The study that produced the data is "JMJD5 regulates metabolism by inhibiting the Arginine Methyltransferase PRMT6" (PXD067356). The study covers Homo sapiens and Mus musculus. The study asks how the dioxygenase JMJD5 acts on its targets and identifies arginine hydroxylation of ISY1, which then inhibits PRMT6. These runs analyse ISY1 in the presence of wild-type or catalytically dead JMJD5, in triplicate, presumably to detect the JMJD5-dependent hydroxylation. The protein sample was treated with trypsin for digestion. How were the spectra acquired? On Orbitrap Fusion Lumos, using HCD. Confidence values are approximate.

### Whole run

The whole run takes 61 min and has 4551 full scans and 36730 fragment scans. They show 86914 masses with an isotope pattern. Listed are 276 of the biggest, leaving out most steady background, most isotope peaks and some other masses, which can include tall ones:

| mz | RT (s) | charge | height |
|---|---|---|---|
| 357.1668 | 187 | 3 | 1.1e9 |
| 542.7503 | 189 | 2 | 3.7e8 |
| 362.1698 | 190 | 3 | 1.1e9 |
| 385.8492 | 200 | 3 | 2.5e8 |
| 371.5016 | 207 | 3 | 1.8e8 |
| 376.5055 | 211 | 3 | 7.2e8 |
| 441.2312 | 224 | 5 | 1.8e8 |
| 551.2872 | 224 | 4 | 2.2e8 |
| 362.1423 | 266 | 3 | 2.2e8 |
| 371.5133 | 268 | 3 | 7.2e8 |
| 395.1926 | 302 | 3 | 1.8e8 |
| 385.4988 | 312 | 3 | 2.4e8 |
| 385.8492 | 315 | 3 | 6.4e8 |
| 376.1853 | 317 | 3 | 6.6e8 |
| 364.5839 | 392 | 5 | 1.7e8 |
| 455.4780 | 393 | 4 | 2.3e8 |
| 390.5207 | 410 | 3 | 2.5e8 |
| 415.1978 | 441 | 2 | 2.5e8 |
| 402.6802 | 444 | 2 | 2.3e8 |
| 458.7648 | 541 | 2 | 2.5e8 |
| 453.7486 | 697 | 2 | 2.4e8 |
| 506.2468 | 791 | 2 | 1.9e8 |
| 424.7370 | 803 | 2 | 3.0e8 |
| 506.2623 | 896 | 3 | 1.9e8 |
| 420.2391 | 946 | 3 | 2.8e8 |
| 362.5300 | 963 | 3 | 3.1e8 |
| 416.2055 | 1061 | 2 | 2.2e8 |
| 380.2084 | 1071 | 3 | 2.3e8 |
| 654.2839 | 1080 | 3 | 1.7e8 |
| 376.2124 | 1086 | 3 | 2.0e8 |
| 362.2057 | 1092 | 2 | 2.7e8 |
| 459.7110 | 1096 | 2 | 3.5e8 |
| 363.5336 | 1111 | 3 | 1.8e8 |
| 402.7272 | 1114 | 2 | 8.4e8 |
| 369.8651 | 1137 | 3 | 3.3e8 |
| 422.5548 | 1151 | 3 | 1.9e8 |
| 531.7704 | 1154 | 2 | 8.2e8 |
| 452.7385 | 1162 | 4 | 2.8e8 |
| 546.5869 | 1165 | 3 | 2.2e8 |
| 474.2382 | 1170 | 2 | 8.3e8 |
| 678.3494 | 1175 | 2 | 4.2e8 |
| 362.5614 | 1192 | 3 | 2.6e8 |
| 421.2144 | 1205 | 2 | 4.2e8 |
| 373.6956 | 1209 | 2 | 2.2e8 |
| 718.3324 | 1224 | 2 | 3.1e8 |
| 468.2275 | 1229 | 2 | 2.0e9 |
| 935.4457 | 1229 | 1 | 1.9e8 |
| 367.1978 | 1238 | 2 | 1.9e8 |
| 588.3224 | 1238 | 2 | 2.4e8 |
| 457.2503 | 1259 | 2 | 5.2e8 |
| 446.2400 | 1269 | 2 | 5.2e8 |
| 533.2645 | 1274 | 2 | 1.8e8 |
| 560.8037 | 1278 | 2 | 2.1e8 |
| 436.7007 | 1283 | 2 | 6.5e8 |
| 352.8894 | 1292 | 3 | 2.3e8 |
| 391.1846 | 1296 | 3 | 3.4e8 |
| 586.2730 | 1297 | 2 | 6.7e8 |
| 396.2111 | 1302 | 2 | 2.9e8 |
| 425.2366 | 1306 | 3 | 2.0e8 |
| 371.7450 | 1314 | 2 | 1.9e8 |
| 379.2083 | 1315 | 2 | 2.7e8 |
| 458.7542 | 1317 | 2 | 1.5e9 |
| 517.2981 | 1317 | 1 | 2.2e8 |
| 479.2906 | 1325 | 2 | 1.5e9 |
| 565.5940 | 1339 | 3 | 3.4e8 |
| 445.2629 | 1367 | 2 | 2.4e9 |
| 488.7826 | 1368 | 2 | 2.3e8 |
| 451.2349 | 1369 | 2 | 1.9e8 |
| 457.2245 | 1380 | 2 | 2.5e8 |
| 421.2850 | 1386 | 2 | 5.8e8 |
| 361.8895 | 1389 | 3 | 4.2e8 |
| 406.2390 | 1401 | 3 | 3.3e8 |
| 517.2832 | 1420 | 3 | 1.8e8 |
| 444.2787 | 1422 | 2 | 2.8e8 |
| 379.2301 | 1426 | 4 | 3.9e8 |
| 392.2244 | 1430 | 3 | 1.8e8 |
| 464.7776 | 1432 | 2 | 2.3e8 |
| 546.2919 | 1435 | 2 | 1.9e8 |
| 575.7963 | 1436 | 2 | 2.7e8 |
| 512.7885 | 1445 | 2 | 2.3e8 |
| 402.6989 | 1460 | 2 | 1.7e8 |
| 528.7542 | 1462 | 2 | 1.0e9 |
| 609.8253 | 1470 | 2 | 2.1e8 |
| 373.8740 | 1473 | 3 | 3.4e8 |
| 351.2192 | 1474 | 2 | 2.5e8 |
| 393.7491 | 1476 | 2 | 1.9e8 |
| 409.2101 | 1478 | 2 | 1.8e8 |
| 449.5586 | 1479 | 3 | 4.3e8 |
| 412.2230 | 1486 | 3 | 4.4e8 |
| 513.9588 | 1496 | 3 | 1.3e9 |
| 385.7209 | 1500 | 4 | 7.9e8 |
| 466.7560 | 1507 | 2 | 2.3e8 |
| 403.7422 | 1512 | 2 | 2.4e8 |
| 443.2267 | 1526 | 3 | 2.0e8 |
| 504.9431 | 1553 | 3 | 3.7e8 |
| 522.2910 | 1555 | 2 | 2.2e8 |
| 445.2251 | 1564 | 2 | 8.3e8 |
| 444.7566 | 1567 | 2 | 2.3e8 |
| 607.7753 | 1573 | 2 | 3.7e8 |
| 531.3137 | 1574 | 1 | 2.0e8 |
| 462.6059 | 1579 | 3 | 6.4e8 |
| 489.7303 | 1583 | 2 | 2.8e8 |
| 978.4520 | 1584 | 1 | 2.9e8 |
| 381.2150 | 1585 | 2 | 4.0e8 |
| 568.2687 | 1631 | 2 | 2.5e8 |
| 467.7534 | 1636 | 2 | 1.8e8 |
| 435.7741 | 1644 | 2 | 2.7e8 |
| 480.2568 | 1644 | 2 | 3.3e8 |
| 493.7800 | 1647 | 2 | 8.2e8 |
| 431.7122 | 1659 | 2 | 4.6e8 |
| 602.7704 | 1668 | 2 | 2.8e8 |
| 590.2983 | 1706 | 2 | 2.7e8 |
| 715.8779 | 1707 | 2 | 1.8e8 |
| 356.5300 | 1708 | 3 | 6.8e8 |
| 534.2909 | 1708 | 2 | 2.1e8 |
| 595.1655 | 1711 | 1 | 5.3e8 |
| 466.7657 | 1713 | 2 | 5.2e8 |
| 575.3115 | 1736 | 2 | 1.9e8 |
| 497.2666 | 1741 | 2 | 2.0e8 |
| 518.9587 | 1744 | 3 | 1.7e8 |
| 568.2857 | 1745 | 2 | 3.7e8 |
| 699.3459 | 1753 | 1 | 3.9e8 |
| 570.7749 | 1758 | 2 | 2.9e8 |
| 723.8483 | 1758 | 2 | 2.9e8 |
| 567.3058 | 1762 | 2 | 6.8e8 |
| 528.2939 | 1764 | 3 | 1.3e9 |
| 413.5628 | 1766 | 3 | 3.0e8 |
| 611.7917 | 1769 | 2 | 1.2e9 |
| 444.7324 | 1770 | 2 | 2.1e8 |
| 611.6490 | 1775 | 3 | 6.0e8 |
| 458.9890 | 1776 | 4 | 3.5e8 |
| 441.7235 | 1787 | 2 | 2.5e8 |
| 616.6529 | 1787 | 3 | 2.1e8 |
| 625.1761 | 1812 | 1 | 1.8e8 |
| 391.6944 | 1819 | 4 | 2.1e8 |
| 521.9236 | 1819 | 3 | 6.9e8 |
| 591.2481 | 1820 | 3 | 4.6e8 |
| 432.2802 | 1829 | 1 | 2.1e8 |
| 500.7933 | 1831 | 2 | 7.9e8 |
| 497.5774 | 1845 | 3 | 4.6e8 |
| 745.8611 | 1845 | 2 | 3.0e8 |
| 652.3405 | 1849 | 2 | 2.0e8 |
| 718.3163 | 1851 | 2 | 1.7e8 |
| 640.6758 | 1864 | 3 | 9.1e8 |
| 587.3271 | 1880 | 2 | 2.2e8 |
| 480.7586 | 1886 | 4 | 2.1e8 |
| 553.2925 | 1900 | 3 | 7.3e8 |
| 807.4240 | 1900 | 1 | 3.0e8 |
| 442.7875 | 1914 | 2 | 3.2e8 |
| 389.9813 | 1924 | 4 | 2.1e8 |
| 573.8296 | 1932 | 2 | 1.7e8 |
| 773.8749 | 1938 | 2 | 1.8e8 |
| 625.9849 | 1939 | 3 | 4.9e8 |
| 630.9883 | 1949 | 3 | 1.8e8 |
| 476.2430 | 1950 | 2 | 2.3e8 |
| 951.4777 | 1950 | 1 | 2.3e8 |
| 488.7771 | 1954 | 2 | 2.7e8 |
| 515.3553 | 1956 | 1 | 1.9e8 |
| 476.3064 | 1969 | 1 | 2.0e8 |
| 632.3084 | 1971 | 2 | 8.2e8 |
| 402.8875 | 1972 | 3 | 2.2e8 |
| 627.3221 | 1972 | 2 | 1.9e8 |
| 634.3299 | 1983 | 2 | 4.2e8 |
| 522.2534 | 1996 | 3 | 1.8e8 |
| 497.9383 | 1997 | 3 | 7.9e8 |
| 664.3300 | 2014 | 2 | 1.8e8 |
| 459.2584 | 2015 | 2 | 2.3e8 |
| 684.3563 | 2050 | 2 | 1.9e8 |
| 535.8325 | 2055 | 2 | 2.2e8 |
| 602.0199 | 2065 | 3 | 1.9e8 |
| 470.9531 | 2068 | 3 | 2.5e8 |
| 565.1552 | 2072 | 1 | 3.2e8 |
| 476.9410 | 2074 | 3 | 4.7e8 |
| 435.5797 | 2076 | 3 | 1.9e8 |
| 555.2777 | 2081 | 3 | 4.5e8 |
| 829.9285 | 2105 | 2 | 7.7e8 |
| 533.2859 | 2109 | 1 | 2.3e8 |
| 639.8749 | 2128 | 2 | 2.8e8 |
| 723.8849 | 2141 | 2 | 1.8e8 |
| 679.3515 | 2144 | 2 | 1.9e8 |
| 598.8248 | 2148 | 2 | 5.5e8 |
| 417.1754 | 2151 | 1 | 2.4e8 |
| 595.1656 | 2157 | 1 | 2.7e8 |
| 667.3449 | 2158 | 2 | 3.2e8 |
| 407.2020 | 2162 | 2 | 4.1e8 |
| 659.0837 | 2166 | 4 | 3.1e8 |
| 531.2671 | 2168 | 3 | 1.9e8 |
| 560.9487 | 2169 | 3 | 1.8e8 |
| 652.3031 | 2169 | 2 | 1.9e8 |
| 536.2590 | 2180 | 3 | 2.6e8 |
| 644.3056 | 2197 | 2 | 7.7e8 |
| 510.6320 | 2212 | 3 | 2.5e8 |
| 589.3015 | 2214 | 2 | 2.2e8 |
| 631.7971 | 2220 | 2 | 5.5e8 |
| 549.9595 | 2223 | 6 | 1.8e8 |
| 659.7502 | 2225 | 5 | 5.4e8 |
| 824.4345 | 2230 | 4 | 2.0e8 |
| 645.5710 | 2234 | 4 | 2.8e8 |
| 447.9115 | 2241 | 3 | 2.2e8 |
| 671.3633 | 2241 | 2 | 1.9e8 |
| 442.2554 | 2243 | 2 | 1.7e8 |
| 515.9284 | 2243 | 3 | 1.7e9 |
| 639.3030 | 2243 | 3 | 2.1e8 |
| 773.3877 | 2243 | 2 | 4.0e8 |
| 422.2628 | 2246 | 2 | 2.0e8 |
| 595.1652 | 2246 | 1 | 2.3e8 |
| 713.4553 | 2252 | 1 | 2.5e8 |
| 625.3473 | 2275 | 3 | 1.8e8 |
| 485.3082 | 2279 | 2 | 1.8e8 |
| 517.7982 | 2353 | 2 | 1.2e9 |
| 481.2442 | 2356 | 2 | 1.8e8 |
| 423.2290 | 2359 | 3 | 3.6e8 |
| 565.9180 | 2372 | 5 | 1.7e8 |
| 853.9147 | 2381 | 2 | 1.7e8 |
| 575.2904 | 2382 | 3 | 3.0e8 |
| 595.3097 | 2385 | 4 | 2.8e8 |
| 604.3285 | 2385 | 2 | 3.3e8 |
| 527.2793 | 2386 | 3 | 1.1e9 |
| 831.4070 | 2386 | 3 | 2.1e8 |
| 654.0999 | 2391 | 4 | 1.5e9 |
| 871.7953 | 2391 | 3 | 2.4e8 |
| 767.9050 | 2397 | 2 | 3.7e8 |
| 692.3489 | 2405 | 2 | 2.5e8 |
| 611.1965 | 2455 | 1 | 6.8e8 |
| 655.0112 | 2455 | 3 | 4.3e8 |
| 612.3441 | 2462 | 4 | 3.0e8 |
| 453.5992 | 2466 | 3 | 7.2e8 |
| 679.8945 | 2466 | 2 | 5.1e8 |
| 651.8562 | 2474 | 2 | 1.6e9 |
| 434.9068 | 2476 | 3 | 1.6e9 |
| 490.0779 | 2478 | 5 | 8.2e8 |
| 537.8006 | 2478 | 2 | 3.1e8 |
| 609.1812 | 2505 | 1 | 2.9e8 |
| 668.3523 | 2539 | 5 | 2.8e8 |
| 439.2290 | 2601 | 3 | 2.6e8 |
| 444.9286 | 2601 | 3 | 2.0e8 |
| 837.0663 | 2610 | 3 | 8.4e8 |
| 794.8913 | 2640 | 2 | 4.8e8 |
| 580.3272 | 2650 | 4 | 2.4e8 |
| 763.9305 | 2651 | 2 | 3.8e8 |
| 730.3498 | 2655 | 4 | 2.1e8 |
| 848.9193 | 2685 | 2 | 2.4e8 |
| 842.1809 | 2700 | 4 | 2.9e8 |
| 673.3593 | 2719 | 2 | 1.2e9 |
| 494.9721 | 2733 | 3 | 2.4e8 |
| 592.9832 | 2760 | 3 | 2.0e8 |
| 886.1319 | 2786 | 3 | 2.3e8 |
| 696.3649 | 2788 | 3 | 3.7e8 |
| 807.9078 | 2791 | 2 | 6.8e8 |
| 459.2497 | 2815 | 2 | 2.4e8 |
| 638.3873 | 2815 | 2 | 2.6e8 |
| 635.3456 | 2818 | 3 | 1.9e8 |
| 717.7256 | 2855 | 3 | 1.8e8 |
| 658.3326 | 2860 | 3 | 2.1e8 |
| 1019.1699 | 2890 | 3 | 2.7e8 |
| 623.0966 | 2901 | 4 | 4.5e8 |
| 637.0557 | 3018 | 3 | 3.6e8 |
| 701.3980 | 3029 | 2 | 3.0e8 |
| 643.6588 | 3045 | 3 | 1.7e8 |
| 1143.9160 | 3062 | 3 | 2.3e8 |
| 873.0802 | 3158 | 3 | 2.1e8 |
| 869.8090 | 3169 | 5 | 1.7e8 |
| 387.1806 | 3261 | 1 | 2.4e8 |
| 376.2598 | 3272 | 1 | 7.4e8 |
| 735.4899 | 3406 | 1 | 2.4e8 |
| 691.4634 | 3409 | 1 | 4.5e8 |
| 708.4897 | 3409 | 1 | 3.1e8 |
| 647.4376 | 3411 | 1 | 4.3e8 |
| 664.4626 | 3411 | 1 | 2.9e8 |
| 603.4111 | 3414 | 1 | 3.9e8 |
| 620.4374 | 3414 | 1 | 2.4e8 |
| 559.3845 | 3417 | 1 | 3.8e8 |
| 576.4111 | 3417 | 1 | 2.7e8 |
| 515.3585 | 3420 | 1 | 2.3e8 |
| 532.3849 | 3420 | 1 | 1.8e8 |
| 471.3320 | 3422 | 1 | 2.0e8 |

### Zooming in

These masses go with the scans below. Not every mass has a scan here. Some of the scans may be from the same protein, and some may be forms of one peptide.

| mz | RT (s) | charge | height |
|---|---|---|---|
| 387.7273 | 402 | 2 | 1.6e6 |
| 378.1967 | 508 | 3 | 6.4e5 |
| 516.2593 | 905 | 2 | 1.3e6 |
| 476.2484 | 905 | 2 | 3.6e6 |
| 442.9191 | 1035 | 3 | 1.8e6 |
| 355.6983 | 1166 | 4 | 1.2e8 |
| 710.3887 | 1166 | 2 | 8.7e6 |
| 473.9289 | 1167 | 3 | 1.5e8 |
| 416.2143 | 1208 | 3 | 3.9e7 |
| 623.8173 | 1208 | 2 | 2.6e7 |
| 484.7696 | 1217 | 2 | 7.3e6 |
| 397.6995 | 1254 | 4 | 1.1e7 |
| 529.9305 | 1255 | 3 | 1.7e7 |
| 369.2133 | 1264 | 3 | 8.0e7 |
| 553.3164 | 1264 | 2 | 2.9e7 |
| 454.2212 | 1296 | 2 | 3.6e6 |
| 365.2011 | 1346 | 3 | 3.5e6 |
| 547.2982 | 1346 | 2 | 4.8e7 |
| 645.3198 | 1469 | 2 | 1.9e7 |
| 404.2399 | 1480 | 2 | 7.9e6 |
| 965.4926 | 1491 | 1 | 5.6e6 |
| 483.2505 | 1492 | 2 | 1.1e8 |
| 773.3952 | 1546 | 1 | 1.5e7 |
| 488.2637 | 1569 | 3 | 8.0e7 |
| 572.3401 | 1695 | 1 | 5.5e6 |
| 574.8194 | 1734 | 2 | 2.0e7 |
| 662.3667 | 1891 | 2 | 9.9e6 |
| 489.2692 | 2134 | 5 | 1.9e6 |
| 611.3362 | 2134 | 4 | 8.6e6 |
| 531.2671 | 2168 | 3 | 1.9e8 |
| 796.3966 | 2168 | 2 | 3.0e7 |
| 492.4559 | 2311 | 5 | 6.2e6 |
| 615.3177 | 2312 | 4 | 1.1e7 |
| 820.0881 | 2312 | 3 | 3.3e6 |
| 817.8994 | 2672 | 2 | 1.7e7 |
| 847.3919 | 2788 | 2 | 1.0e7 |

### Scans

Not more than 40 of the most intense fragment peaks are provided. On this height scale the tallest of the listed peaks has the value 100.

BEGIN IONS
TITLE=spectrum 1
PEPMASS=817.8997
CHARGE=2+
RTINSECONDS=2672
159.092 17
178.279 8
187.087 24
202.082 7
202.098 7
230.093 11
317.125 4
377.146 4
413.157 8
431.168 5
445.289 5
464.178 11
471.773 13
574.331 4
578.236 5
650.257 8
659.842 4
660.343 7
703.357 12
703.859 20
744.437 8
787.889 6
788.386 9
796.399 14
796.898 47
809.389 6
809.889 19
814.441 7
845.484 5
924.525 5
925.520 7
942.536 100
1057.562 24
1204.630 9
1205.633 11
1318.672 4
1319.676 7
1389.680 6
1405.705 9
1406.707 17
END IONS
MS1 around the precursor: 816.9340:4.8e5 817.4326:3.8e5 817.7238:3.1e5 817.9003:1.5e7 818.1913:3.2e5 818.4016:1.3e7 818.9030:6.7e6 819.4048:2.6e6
Best hit: (carb)-WSNFDPTGLERAAK
How sure: 0.85
Ions assigned: {"159.09": "imm W", "202.08": "internal SN", "202.10": "a1", "230.09": "b1", "317.13": "b2", "377.15": "internal NFD", "413.16": "b3-18", "431.17": "b3", "445.29": "y4", "464.18": "internal SNFD", "471.77": "y9^2", "574.33": "y5", "578.24": "b4", "659.84": "y12^2", "703.36": "y13^2", "703.86": "y13^2+i", "744.44": "y7", "809.39": "prec-17^2", "845.48": "y8", "924.53": "y9-18", "942.54": "y9", "1057.56": "y10", "1204.63": "y11", "1205.63": "y11+i", "1318.67": "y12", "1405.71": "y13"}

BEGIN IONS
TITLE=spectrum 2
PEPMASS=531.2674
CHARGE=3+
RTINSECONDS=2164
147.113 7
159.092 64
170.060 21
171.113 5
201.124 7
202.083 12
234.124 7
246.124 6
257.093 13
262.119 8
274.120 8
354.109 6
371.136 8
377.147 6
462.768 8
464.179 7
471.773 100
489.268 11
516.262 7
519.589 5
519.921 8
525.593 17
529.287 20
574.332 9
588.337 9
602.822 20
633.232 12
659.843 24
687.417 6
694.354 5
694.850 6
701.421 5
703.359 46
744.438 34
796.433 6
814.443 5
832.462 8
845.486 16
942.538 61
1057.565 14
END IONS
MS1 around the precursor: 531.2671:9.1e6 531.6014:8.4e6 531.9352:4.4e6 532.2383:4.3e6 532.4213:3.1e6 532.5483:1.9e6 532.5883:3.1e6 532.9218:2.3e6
Compared with scan 1, this peptide measures about 43.00 Da lighter. Recurring here: that scan's y5, y7, y8, y9, y9^2, y10, y12^2 and y13^2. Moved by the same mass: scan 1's b2 to 274.12.
Best hit: WSNFDPTGLERAAK
How sure: 0.99
Ions assigned: {"147.11": "y1", "159.09": "imm W", "171.11": "internal GL", "201.12": "y2-17", "202.08": "internal SN", "234.12": "internal NF-28", "246.12": "a2", "262.12": "internal NF", "274.12": "b2", "371.14": "b3-17", "377.15": "internal NFD", "462.77": "y9-18^2", "464.18": "internal SNFD", "471.77": "y9^2", "525.59": "prec-17^3", "529.29": "y10^2", "574.33": "y5", "602.82": "y11^2", "633.23": "b5-17", "659.84": "y12^2", "687.42": "y6", "694.35": "y13-18^2", "694.85": "y13-17^2", "703.36": "y13^2", "744.44": "y7", "845.49": "y8", "942.54": "y9", "1057.57": "y10"}

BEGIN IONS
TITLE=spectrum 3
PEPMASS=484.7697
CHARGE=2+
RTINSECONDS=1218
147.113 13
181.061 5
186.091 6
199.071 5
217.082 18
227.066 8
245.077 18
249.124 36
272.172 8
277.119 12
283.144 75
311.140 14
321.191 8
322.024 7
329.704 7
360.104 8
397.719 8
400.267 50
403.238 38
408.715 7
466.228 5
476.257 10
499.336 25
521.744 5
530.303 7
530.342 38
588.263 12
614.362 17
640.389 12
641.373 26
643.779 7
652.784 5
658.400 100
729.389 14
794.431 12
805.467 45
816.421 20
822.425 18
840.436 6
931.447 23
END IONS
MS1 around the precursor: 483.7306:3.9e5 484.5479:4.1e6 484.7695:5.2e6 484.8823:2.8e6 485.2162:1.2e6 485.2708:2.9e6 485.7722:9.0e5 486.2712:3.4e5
Best hit: YFQGRGLK
How sure: 0.99
Ions assigned: {"147.11": "y1", "283.14": "a2", "311.14": "b2", "321.19": "y6-17^2", "329.70": "y6^2", "403.24": "y7^2", "476.26": "prec-17^2", "530.34": "y5", "641.37": "y6-17", "658.40": "y6", "794.43": "a7", "805.47": "y7", "822.43": "b7"}
Looks chimeric with: FEDEDSDDVPRK, 3+, precursor 484.55. Ions: b2 277.12, y3 400.27, y4 499.34, y5 614.36, y6 729.39, y7 816.42, y8 931.45

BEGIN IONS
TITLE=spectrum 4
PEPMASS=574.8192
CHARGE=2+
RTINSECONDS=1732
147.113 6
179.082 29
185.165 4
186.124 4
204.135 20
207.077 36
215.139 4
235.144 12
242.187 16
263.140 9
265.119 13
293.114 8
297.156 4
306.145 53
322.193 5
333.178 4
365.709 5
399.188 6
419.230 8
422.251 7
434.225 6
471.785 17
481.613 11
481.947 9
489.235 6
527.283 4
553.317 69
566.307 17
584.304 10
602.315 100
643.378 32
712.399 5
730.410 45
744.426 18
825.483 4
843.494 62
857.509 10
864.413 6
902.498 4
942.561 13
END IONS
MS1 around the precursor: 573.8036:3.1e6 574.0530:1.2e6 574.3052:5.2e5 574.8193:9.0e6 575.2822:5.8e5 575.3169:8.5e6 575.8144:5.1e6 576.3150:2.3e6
Best hit: (carb)-YVLKPATEGK
How sure: 0.90
Ions assigned: {"147.11": "y1", "179.08": "a1", "186.12": "y2-18", "204.14": "y2", "207.08": "b1", "242.19": "internal LK", "306.15": "b2", "333.18": "y3", "365.71": "y7^2", "399.19": "internal PATE", "419.23": "b3", "422.25": "y8^2", "434.23": "y4", "471.79": "y9^2", "566.31": "prec-17^2", "584.30": "y6-18", "602.32": "y6", "712.40": "y7-18", "730.41": "y7", "825.48": "y8-18", "843.49": "y8", "942.56": "y9"}

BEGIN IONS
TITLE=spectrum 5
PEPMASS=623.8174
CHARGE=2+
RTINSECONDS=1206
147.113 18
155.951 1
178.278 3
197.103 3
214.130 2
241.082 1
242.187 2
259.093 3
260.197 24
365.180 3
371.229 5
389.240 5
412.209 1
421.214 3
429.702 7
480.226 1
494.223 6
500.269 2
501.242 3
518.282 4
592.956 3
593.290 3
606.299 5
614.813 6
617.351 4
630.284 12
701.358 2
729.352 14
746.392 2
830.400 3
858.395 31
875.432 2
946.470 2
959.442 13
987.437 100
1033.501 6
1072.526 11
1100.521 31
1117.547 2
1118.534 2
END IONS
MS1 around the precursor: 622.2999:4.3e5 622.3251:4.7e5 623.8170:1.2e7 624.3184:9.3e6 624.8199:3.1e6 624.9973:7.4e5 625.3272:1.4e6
Best hit: GRSAEEVEEIK
How sure: 0.99
Ions assigned: {"147.11": "y1", "197.10": "b2-17", "214.13": "b2", "241.08": "internal EE-18", "242.19": "y2-18", "259.09": "internal EE", "260.20": "y2", "365.18": "b7^2", "371.23": "y3-18", "389.24": "y3", "429.70": "b8^2", "494.22": "b9^2", "500.27": "y4-18", "501.24": "b5", "518.28": "y4", "614.81": "prec-18^2", "617.35": "y5", "630.28": "b6", "701.36": "a7", "729.35": "b7", "746.39": "y6", "830.40": "a8", "858.40": "b8", "875.43": "y7", "946.47": "y8", "959.44": "a9", "987.44": "b9", "1033.50": "y9", "1072.53": "a10", "1100.52": "b10"}

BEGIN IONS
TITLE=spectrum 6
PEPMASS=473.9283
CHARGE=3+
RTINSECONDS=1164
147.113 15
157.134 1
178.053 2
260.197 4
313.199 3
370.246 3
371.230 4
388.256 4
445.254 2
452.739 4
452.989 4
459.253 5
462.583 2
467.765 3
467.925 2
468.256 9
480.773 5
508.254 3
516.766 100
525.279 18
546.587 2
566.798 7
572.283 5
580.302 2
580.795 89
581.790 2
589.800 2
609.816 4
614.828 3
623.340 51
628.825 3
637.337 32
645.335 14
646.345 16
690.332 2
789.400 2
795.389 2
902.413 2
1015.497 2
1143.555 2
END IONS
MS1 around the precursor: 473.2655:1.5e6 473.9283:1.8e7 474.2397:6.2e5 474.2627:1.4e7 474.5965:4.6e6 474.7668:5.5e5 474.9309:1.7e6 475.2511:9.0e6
Best hit: LARQRYEDQLK
How sure: 0.99
Ions assigned: {"147.11": "y1", "157.13": "a2", "260.20": "y2", "313.20": "b5^2", "370.25": "y3-18", "371.23": "y3-17", "388.26": "y3", "459.25": "b7^2", "467.93": "prec-18^3", "468.26": "prec-17^3", "508.25": "b8-17^2", "516.77": "b8^2", "572.28": "b9-17^2", "580.80": "b9^2", "609.82": "y9-17^2", "628.83": "b10-17^2", "637.34": "b10^2", "645.34": "y10-17^2", "795.39": "y6", "1015.50": "b8-17", "1143.56": "b9-17"}

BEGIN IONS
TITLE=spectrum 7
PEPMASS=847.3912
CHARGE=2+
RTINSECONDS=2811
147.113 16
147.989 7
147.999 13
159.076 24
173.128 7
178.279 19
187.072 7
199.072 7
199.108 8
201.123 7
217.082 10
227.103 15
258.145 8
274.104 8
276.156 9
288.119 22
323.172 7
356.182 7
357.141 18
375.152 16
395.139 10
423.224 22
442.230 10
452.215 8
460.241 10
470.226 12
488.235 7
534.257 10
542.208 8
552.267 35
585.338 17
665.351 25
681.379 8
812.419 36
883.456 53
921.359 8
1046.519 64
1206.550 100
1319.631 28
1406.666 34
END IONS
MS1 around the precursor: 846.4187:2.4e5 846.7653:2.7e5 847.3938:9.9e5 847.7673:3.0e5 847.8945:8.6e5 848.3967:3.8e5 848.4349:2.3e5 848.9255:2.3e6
Best hit: TGESLC(cam)YAFIEFEK
How sure: 0.99
Ions assigned: {"147.11": "y1", "159.08": "b2", "173.13": "internal SL-28", "187.07": "internal GE", "199.07": "internal ES-18", "201.12": "internal SL", "217.08": "internal ES", "258.15": "y2-18", "274.10": "internal GES", "276.16": "y2", "288.12": "b3", "357.14": "b4-18", "375.15": "b4", "395.14": "internal C(cam)YA", "423.22": "y3", "442.23": "y7^2", "460.24": "a5", "470.23": "b5-18", "488.24": "b5", "534.26": "y4-18", "542.21": "internal C(cam)YAF", "552.27": "y4", "665.35": "y5", "812.42": "y6", "883.46": "y7", "1046.52": "y8", "1206.55": "y9", "1319.63": "y10", "1406.67": "y11"}

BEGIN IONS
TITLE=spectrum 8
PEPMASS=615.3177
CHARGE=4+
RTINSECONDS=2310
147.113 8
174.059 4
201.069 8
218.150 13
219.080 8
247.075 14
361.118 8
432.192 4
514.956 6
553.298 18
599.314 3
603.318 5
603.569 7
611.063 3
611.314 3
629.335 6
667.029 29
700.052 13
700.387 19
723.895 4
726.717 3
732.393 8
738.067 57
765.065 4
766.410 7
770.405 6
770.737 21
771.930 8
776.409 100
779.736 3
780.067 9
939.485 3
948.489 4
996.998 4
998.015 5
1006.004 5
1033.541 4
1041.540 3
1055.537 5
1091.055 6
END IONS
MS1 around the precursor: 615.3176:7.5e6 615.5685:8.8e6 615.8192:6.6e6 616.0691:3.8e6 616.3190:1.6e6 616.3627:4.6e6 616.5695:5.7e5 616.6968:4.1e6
Best hit: MDNVLIDDRRIHVDFSQSVAK
How sure: 0.99
Ions assigned: {"147.11": "y1", "218.15": "y2", "219.08": "a2", "247.08": "b2", "361.12": "b3", "514.96": "y13^3", "553.30": "y14^3", "611.06": "prec-17^4", "611.31": "prec-17^4+i", "629.34": "y16^3", "667.03": "y17^3", "700.05": "y18^3", "700.39": "y18^3+i", "738.07": "y19^3", "766.41": "y7", "771.93": "y13^2", "776.41": "y20^3"}

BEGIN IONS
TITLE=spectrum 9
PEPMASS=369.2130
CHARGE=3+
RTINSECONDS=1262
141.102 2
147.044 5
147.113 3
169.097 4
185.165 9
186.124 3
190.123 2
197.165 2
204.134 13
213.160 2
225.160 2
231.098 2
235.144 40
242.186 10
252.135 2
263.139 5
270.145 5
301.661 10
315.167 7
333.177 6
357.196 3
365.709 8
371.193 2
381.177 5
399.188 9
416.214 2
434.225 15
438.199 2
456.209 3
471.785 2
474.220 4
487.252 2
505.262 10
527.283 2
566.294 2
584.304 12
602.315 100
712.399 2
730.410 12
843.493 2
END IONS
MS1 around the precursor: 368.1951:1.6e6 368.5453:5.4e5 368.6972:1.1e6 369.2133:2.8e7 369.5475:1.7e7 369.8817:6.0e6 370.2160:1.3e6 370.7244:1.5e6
Relative to scan 4, the neutral mass is about 43.01 Da lighter. Shared peaks include that scan's y2, y3, y4, y6, y7, y7^2, y8 and y9^2. Shifted by that mass: that scan's b2 to 263.14.
Best hit: YVLKPATEGK
How sure: 0.99
Ions assigned: {"141.10": "internal PA-28", "147.11": "y1", "169.10": "internal PA", "185.17": "internal VL-28", "186.12": "y2-18", "204.13": "y2", "213.16": "internal VL", "231.10": "internal TE", "235.14": "a2", "242.19": "internal LK", "252.14": "internal PAT-18", "263.14": "b2", "270.15": "internal PAT", "301.66": "y6^2", "315.17": "y3-18", "333.18": "y3", "357.20": "y7-17^2", "365.71": "y7^2", "399.19": "internal PATE", "416.21": "y4-18", "434.23": "y4", "456.21": "internal PATEG", "471.79": "y9^2", "487.25": "y5-18", "505.26": "y5", "584.30": "y6-18", "602.32": "y6", "712.40": "y7-18", "730.41": "y7", "843.49": "y8"}

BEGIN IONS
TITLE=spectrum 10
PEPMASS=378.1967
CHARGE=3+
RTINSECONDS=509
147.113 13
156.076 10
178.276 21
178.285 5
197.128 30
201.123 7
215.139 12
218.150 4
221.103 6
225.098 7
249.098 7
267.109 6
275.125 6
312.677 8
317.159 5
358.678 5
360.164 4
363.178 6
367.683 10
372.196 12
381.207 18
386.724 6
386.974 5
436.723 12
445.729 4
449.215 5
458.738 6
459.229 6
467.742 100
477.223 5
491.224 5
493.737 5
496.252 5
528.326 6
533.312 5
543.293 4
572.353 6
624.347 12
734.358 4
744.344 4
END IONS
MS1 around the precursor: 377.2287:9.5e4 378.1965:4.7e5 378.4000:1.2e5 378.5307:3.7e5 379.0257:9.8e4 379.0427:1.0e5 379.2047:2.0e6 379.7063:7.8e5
Best hit: ELEHSRYAK
How sure: 0.98
Ions assigned: {"147.11": "y1", "201.12": "y2-17", "215.14": "a2", "218.15": "y2", "312.68": "y5^2", "367.68": "b6-18^2", "372.20": "prec-18^3", "436.72": "y7-18^2", "445.73": "y7^2", "449.22": "b7-18^2", "491.22": "b4-18", "493.74": "b8^2", "624.35": "y5", "734.36": "b6-18"}

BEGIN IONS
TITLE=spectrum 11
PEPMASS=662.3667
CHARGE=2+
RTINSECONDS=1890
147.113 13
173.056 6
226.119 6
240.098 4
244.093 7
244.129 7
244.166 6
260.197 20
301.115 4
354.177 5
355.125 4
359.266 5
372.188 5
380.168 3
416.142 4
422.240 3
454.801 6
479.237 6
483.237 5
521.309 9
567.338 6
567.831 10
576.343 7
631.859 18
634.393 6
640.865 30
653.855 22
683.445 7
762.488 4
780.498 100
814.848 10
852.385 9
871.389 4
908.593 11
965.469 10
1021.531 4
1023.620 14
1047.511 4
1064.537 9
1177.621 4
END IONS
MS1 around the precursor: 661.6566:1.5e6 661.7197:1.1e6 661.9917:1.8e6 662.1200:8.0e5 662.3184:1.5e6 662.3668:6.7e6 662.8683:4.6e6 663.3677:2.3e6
Best hit: (carb)-EQDKPPNLVLK
How sure: 0.90
Ions assigned: {"147.11": "y1", "173.06": "b1", "244.09": "internal QD", "244.13": "internal DK", "260.20": "y2", "301.12": "b2", "359.27": "y3", "372.19": "internal QDK", "416.14": "b3", "422.24": "internal PPNL", "454.80": "y8^2", "483.24": "b8^2", "521.31": "internal PPNLV", "567.34": "y10-18^2", "567.83": "y10-17^2", "576.34": "y10^2", "634.39": "internal PPNLVL", "653.86": "prec-17^2", "683.45": "y6", "780.50": "y7", "852.39": "b7", "908.59": "y8", "965.47": "b8", "1023.62": "y9", "1047.51": "b9-17", "1064.54": "b9", "1177.62": "b10"}

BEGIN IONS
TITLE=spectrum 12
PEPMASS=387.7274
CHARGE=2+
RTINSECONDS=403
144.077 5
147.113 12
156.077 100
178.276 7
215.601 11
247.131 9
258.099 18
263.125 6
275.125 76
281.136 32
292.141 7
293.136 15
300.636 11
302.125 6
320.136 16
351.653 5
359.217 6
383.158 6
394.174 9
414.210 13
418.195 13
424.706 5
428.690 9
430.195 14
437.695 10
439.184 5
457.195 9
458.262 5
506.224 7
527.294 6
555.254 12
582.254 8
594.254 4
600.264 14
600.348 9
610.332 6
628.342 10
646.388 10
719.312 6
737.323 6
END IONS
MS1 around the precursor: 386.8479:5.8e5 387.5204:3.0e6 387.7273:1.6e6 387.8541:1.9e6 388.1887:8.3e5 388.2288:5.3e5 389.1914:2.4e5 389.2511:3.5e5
Best hit: GAERLTK
How sure: 0.90
Ions assigned: {"147.11": "y1", "359.22": "y6^2", "414.21": "b4", "527.29": "b5", "600.35": "a6", "610.33": "b6-18", "628.34": "b6", "646.39": "y5"}

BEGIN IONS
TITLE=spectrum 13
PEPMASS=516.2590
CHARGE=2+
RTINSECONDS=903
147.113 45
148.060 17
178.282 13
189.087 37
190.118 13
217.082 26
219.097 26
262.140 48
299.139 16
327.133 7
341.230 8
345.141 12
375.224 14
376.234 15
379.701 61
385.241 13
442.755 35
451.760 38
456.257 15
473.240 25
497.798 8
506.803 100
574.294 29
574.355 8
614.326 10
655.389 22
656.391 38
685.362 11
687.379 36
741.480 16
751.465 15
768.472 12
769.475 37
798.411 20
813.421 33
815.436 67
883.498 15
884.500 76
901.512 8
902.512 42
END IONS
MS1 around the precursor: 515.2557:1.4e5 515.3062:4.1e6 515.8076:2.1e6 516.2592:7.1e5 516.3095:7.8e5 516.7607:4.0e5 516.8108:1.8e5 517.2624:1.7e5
Best hit: SEQIRAQAE
How sure: 0.99
Ions assigned: {"148.06": "y1", "189.09": "a2", "217.08": "b2", "219.10": "y2", "327.13": "b3-18", "341.23": "internal IRA", "345.14": "b3", "574.29": "y5", "614.33": "b5", "685.36": "b6", "687.38": "y6", "798.41": "y7-17", "813.42": "b7", "815.44": "y7"}

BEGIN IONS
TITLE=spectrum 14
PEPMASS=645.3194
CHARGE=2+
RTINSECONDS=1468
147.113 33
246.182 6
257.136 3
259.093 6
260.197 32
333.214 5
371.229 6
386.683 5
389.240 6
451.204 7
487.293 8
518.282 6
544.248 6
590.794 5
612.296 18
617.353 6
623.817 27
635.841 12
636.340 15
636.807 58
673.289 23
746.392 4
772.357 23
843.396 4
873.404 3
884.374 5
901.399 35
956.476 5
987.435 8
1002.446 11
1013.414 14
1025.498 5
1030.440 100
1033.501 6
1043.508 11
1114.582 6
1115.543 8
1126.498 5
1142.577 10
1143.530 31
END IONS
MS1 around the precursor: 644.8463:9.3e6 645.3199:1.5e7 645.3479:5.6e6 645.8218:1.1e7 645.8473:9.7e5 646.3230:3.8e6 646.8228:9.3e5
Compared with scan 5, the neutral mass is about 43.00 Da heavier. Shared peaks include that scan's y1, y2, y3, y4, y5, y6 and y9. Shifted by that mass, divided by the ion's charge: scan 5's b2 to 257.14, b5 to 544.25, b6 to 673.29, b7 to 772.36, b7^2 to 386.68.
Best hit: (carb)-GRSAEEVEEIK
How sure: 0.85
Ions assigned: {"147.11": "y1", "257.14": "b2", "259.09": "internal EE", "260.20": "y2", "371.23": "y3-18", "386.68": "b7^2", "389.24": "y3", "451.20": "b8^2", "518.28": "y4", "544.25": "b5", "617.35": "y5", "636.81": "prec-17^2", "673.29": "b6", "746.39": "y6", "772.36": "b7", "873.40": "a8", "884.37": "b8-17", "901.40": "b8", "1002.45": "a9", "1013.41": "b9-17", "1030.44": "b9", "1033.50": "y9", "1126.50": "b10-17", "1143.53": "b10"}

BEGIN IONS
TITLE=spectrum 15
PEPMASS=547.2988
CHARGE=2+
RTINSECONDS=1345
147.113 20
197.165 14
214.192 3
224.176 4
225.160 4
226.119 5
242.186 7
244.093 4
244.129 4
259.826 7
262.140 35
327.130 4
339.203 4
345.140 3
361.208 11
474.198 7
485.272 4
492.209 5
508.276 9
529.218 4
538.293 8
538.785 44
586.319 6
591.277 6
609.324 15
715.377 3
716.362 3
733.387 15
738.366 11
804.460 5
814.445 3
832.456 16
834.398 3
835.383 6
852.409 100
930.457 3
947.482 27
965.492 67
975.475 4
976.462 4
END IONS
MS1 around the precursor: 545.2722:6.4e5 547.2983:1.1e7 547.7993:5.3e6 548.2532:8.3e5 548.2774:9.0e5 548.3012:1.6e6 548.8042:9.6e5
Best hit: KINETFVDK
How sure: 0.99
Ions assigned: {"147.11": "y1", "214.19": "a2", "224.18": "b2-18", "225.16": "b2-17", "242.19": "b2", "244.09": "internal NE", "244.13": "y2-18", "262.14": "y2", "327.13": "internal NET-18", "339.20": "b3-17", "345.14": "internal NET", "361.21": "y3", "485.27": "b4", "492.21": "internal NETF", "508.28": "y4", "538.29": "prec-18^2", "538.79": "prec-17^2", "586.32": "b5", "609.32": "y5", "715.38": "b6-18", "716.36": "b6-17", "733.39": "b6", "738.37": "y6", "804.46": "a7", "814.45": "b7-18", "832.46": "b7", "834.40": "y7-18", "835.38": "y7-17", "852.41": "y7", "930.46": "b8-17", "947.48": "b8", "965.49": "y8"}

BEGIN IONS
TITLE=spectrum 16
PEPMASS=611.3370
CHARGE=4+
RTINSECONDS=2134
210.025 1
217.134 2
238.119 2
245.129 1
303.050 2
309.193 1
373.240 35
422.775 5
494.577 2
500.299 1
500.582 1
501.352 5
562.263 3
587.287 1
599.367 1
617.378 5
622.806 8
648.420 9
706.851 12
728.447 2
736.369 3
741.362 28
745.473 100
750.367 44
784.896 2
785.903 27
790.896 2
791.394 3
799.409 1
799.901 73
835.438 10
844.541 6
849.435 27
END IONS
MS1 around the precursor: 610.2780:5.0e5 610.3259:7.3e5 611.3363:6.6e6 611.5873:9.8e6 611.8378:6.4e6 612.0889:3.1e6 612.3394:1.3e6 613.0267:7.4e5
Best hit: REFEPASAREAPASVVPFVRVK
How sure: 0.90
Ions assigned: {"217.13": "internal PF-28", "245.13": "internal PF", "373.24": "y6^2", "422.78": "y7^2", "500.30": "internal PFVR", "500.58": "b14^3", "501.35": "y4", "562.26": "b4", "587.29": "b10^2", "599.37": "internal PFVRV", "622.81": "b11^2", "648.42": "y5", "706.85": "b13^2", "728.45": "y6-17", "741.36": "b14-18^2", "745.47": "y6", "750.37": "b14^2", "790.90": "b15-18^2", "791.39": "b15-17^2", "799.90": "b15^2", "844.54": "y7", "849.44": "b16^2"}

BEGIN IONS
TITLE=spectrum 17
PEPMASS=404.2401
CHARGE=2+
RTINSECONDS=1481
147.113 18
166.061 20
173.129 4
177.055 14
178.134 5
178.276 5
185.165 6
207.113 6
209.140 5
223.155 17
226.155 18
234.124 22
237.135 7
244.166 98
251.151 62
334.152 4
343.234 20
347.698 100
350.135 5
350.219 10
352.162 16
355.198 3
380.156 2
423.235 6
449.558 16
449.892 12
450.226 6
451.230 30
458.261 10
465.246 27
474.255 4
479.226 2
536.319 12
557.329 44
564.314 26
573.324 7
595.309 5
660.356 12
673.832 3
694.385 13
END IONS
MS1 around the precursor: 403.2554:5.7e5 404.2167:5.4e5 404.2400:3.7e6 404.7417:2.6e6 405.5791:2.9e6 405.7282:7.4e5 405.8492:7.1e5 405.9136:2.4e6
Best hit: LHVDVPK
How sure: 0.99
Ions assigned: {"147.11": "y1", "209.14": "internal HV-28", "223.16": "a2", "226.16": "y2-18", "237.14": "internal HV", "244.17": "y2", "251.15": "b2", "343.23": "y3", "347.70": "y6^2", "350.22": "b3", "352.16": "internal HVD", "451.23": "internal HVDV", "458.26": "y4", "465.25": "b4", "536.32": "a5", "557.33": "y5", "564.31": "b5", "694.39": "y6"}

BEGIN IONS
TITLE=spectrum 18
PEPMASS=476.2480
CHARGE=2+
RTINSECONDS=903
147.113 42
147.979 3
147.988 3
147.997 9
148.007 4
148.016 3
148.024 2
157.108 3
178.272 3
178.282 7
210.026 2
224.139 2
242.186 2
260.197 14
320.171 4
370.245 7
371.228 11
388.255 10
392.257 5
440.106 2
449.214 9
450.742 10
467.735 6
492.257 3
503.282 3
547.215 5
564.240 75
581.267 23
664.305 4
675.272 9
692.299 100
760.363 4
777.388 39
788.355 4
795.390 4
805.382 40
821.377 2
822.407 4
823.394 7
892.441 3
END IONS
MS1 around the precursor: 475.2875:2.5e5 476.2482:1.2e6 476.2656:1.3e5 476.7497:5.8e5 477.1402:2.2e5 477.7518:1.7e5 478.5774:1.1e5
Against scan 6, this peptide measures about 468.28 Da lighter. The peaks in common include that scan's y1, y2, y3 and y6.
Best hit: RYEDQLK
How sure: 0.99
Ions assigned: {"147.11": "y1", "242.19": "y2-18", "260.20": "y2", "320.17": "b2", "370.25": "y3-18", "371.23": "y3-17", "388.26": "y3", "449.21": "b3", "467.74": "prec-17^2", "503.28": "y4", "547.22": "b4-17", "564.24": "b4", "664.31": "a5", "675.27": "b5-17", "692.30": "b5", "777.39": "a6", "788.36": "b6-17", "795.39": "y6", "805.38": "b6"}

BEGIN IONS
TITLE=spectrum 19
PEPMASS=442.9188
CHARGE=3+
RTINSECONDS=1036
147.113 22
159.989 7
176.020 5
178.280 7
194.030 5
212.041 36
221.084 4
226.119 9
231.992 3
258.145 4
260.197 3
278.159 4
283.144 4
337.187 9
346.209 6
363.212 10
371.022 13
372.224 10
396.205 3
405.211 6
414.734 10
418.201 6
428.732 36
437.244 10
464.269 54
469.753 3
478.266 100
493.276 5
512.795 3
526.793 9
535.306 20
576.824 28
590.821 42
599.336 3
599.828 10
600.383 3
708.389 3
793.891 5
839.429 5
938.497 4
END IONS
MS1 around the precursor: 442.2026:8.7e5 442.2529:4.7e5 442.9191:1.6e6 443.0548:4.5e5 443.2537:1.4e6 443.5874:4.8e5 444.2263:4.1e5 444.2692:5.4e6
Best hit: RNQRVAMVPQK
How sure: 0.99
Ions assigned: {"147.11": "y1", "226.12": "internal PQ", "258.15": "y2-17", "278.16": "b4^2", "337.19": "y6^2", "363.21": "b6^2", "372.22": "y3", "428.73": "b7^2", "437.24": "prec-17^3", "469.75": "b8-17^2", "478.27": "b8^2", "526.79": "b9^2", "590.82": "b10^2", "708.39": "b6-17", "839.43": "b7-17", "938.50": "b8-17"}

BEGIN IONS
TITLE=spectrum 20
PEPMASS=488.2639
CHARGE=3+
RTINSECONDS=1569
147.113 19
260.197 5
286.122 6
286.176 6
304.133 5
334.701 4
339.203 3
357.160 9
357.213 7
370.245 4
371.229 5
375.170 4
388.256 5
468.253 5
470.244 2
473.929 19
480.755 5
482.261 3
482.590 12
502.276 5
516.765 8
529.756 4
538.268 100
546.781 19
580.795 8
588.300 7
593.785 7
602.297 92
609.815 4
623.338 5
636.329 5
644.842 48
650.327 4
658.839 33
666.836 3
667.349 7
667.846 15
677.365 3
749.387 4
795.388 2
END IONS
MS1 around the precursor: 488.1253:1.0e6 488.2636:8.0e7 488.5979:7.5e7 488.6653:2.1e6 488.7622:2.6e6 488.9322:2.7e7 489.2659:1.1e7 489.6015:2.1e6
Against scan 6, the neutral mass is about 43.01 Da heavier. Recurring here: scan 6's y1, y2, y3 and y6. Moved by the same mass, divided by the ion's charge: that scan's b5^2 to 334.70, b7^2 to 480.76, b8^2 to 538.27, b9^2 to 602.30, b10^2 to 658.84.
Best hit: (carb)-LARQRYEDQLK
How sure: 0.80
Ions assigned: {"147.11": "y1", "260.20": "y2", "334.70": "b5^2", "370.25": "y3-18", "371.23": "y3-17", "388.26": "y3", "480.76": "b7^2", "482.26": "prec-18^3", "482.59": "prec-17^3", "529.76": "b8-17^2", "538.27": "b8^2", "593.79": "b9-17^2", "602.30": "b9^2", "609.82": "y9-17^2", "644.84": "y10-18^2", "650.33": "b10-17^2", "658.84": "b10^2", "795.39": "y6"}

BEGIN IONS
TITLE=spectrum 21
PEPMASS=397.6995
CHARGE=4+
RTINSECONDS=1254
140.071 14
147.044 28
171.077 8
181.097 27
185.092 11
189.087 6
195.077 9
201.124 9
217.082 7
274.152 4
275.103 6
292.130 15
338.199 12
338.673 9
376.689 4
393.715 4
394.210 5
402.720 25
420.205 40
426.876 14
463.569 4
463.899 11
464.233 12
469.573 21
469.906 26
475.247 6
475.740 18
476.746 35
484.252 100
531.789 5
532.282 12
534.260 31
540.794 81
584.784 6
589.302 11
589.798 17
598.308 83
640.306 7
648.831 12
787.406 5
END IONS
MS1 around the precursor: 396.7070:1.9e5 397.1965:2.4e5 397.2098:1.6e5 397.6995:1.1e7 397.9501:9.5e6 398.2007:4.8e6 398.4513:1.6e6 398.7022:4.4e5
Best hit: YQTDLYERERSK
How sure: 0.99
Ions assigned: {"189.09": "internal TD-28", "217.08": "internal TD", "275.10": "b2-17", "292.13": "b2", "338.20": "y5^2", "393.72": "y6-18^2", "394.21": "y6-17^2", "402.72": "y6^2", "475.25": "y7-18^2", "475.74": "y7-17^2", "484.25": "y7^2", "531.79": "y8-18^2", "532.28": "y8-17^2", "540.79": "y8^2", "589.30": "y9-18^2", "589.80": "y9-17^2", "598.31": "y9^2", "648.83": "y10^2", "787.41": "y6-17"}

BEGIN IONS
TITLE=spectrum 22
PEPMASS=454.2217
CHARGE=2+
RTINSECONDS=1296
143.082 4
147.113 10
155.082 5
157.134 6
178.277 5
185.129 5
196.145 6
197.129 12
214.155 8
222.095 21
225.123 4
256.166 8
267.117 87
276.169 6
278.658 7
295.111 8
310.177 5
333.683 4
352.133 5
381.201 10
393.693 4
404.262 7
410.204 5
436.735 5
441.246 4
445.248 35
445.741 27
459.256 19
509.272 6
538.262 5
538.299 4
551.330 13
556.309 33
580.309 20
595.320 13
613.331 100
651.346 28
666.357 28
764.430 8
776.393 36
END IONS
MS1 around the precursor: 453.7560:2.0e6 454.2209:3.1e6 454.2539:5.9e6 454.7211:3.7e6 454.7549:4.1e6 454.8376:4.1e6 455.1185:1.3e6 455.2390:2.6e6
Best hit: MYGPPGTGK
How sure: 0.99
Ions assigned: {"147.11": "y1", "155.08": "internal GP", "267.12": "a2", "278.66": "y6^2", "295.11": "b2", "352.13": "b3", "410.20": "internal PPGTG", "441.25": "y5-18", "459.26": "y5", "538.30": "y6-18", "556.31": "y6", "595.32": "y7-18", "613.33": "y7", "776.39": "y8"}

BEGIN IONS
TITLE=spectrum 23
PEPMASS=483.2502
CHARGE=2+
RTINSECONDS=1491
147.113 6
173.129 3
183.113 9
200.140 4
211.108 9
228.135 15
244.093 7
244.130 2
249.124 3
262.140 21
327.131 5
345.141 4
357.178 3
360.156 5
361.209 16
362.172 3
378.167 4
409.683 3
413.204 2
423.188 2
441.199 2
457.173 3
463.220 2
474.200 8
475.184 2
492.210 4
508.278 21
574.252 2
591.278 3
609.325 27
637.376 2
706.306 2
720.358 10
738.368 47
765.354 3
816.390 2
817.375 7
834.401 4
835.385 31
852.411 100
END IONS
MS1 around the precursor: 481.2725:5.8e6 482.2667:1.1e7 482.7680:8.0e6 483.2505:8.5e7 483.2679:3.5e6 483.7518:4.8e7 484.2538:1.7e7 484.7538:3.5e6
Against scan 15, this peptide measures about 128.10 Da lighter. The peaks in common include that scan's y1, y2, y3, y4, y5, y6 and y7. Shifted by that mass: that scan's b4 to 357.18 (b3 here).
Best hit: INETFVDK
How sure: 0.99
Ions assigned: {"147.11": "y1", "200.14": "a2", "211.11": "b2-17", "228.14": "b2", "244.09": "internal NE", "244.13": "y2-18", "249.12": "internal TF", "262.14": "y2", "327.13": "internal NET-18", "345.14": "internal NET", "357.18": "b3", "360.16": "internal ETF-18", "361.21": "y3", "362.17": "internal FVD", "378.17": "internal ETF", "441.20": "b4-17", "463.22": "internal TFVD", "492.21": "internal NETF", "508.28": "y4", "609.33": "y5", "720.36": "y6-18", "738.37": "y6", "834.40": "y7-18", "835.39": "y7-17", "852.41": "y7"}

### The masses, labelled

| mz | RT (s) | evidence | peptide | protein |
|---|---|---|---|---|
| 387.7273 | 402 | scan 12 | GAERLTK | MED17 |
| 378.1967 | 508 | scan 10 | ELEHSRYAK | ATAD3A (or a close relative) |
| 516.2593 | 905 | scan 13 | SEQIRAQAE | ATAD3A (or a close relative) |
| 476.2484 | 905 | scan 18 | RYEDQLK | ATAD3A (or a close relative) |
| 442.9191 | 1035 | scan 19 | RNQRVAMVPQK | LIN9 |
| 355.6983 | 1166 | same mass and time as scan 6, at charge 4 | LARQRYEDQLK | ATAD3A (or a close relative) |
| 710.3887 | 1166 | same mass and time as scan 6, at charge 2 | LARQRYEDQLK | ATAD3A (or a close relative) |
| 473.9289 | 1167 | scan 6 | LARQRYEDQLK | ATAD3A (or a close relative) |
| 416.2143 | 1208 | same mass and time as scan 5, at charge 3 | GRSAEEVEEIK | PPIL4 |
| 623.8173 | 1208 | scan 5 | GRSAEEVEEIK | PPIL4 |
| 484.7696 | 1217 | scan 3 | YFQGRGLK | USP39 |
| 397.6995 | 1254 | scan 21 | YQTDLYERERSK | PPIL4 |
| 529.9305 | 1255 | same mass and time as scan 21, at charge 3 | YQTDLYERERSK | PPIL4 |
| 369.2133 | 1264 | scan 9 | YVLKPATEGK | ATAD3A (or a close relative) |
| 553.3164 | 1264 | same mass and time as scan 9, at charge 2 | YVLKPATEGK | ATAD3A (or a close relative) |
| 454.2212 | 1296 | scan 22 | MYGPPGTGK | ATAD3A (or a close relative) |
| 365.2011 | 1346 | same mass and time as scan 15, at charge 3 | KINETFVDK | PPIL4 |
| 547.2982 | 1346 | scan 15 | KINETFVDK | PPIL4 |
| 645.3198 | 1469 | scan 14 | (carb)-GRSAEEVEEIK | PPIL4 |
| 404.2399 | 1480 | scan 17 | LHVDVPK | MRPS10 |
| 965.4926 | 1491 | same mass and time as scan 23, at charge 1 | INETFVDK | PPIL4 |
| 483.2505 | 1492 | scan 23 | INETFVDK | PPIL4 |
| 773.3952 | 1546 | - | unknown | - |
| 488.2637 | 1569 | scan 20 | (carb)-LARQRYEDQLK (uncertain) | ATAD3A (or a close relative), if the peptide is right |
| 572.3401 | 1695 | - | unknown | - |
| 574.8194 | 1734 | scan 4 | (carb)-YVLKPATEGK | ATAD3A (or a close relative) |
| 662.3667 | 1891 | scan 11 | (carb)-EQDKPPNLVLK | PPIL4 |
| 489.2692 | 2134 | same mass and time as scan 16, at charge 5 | REFEPASAREAPASVVPFVRVK | USP39 |
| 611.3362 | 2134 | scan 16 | REFEPASAREAPASVVPFVRVK | USP39 |
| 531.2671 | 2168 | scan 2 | WSNFDPTGLERAAK | ATAD3A (or a close relative) |
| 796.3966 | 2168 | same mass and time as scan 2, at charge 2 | WSNFDPTGLERAAK | ATAD3A (or a close relative) |
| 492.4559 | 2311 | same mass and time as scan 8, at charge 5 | MDNVLIDDRRIHVDFSQSVAK | PPIL4 |
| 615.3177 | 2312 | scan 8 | MDNVLIDDRRIHVDFSQSVAK | PPIL4 |
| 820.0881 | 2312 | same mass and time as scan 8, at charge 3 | MDNVLIDDRRIHVDFSQSVAK | PPIL4 |
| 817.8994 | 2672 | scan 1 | (carb)-WSNFDPTGLERAAK | ATAD3A (or a close relative) |
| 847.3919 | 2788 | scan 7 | TGESLC(cam)YAFIEFEK | PPIL4 |

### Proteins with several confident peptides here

- Scans 1, 2, 4, 6, 9, 10, 13, 18 and 22: 7 peptides of ATPase family AAA domain-containing protein 3A (ATAD3A, Q9NVI7). These scans cover residues 47-60, 64-72, 105-113, 136-146, 350-358 and 492-501 of its 586 residues. Each could also come from a close relative. Scan 20 may belong here too.
- Scans 3 and 16: 2 peptides of Ubiquitin carboxyl-terminal hydrolase 39 (USP39, Q53GS9). These scans cover residues 52-73 and 142-149 of its 565 residues.
- Scans 5, 7, 8, 11, 14, 15, 21 and 23: 7 peptides of Peptidyl-prolyl cis-trans isomerase-like 4 (PPIL4, Q8WUA2). These scans cover residues 138-146, 202-212, 277-290, 301-321, 342-352 and 461-472 of its 492 residues.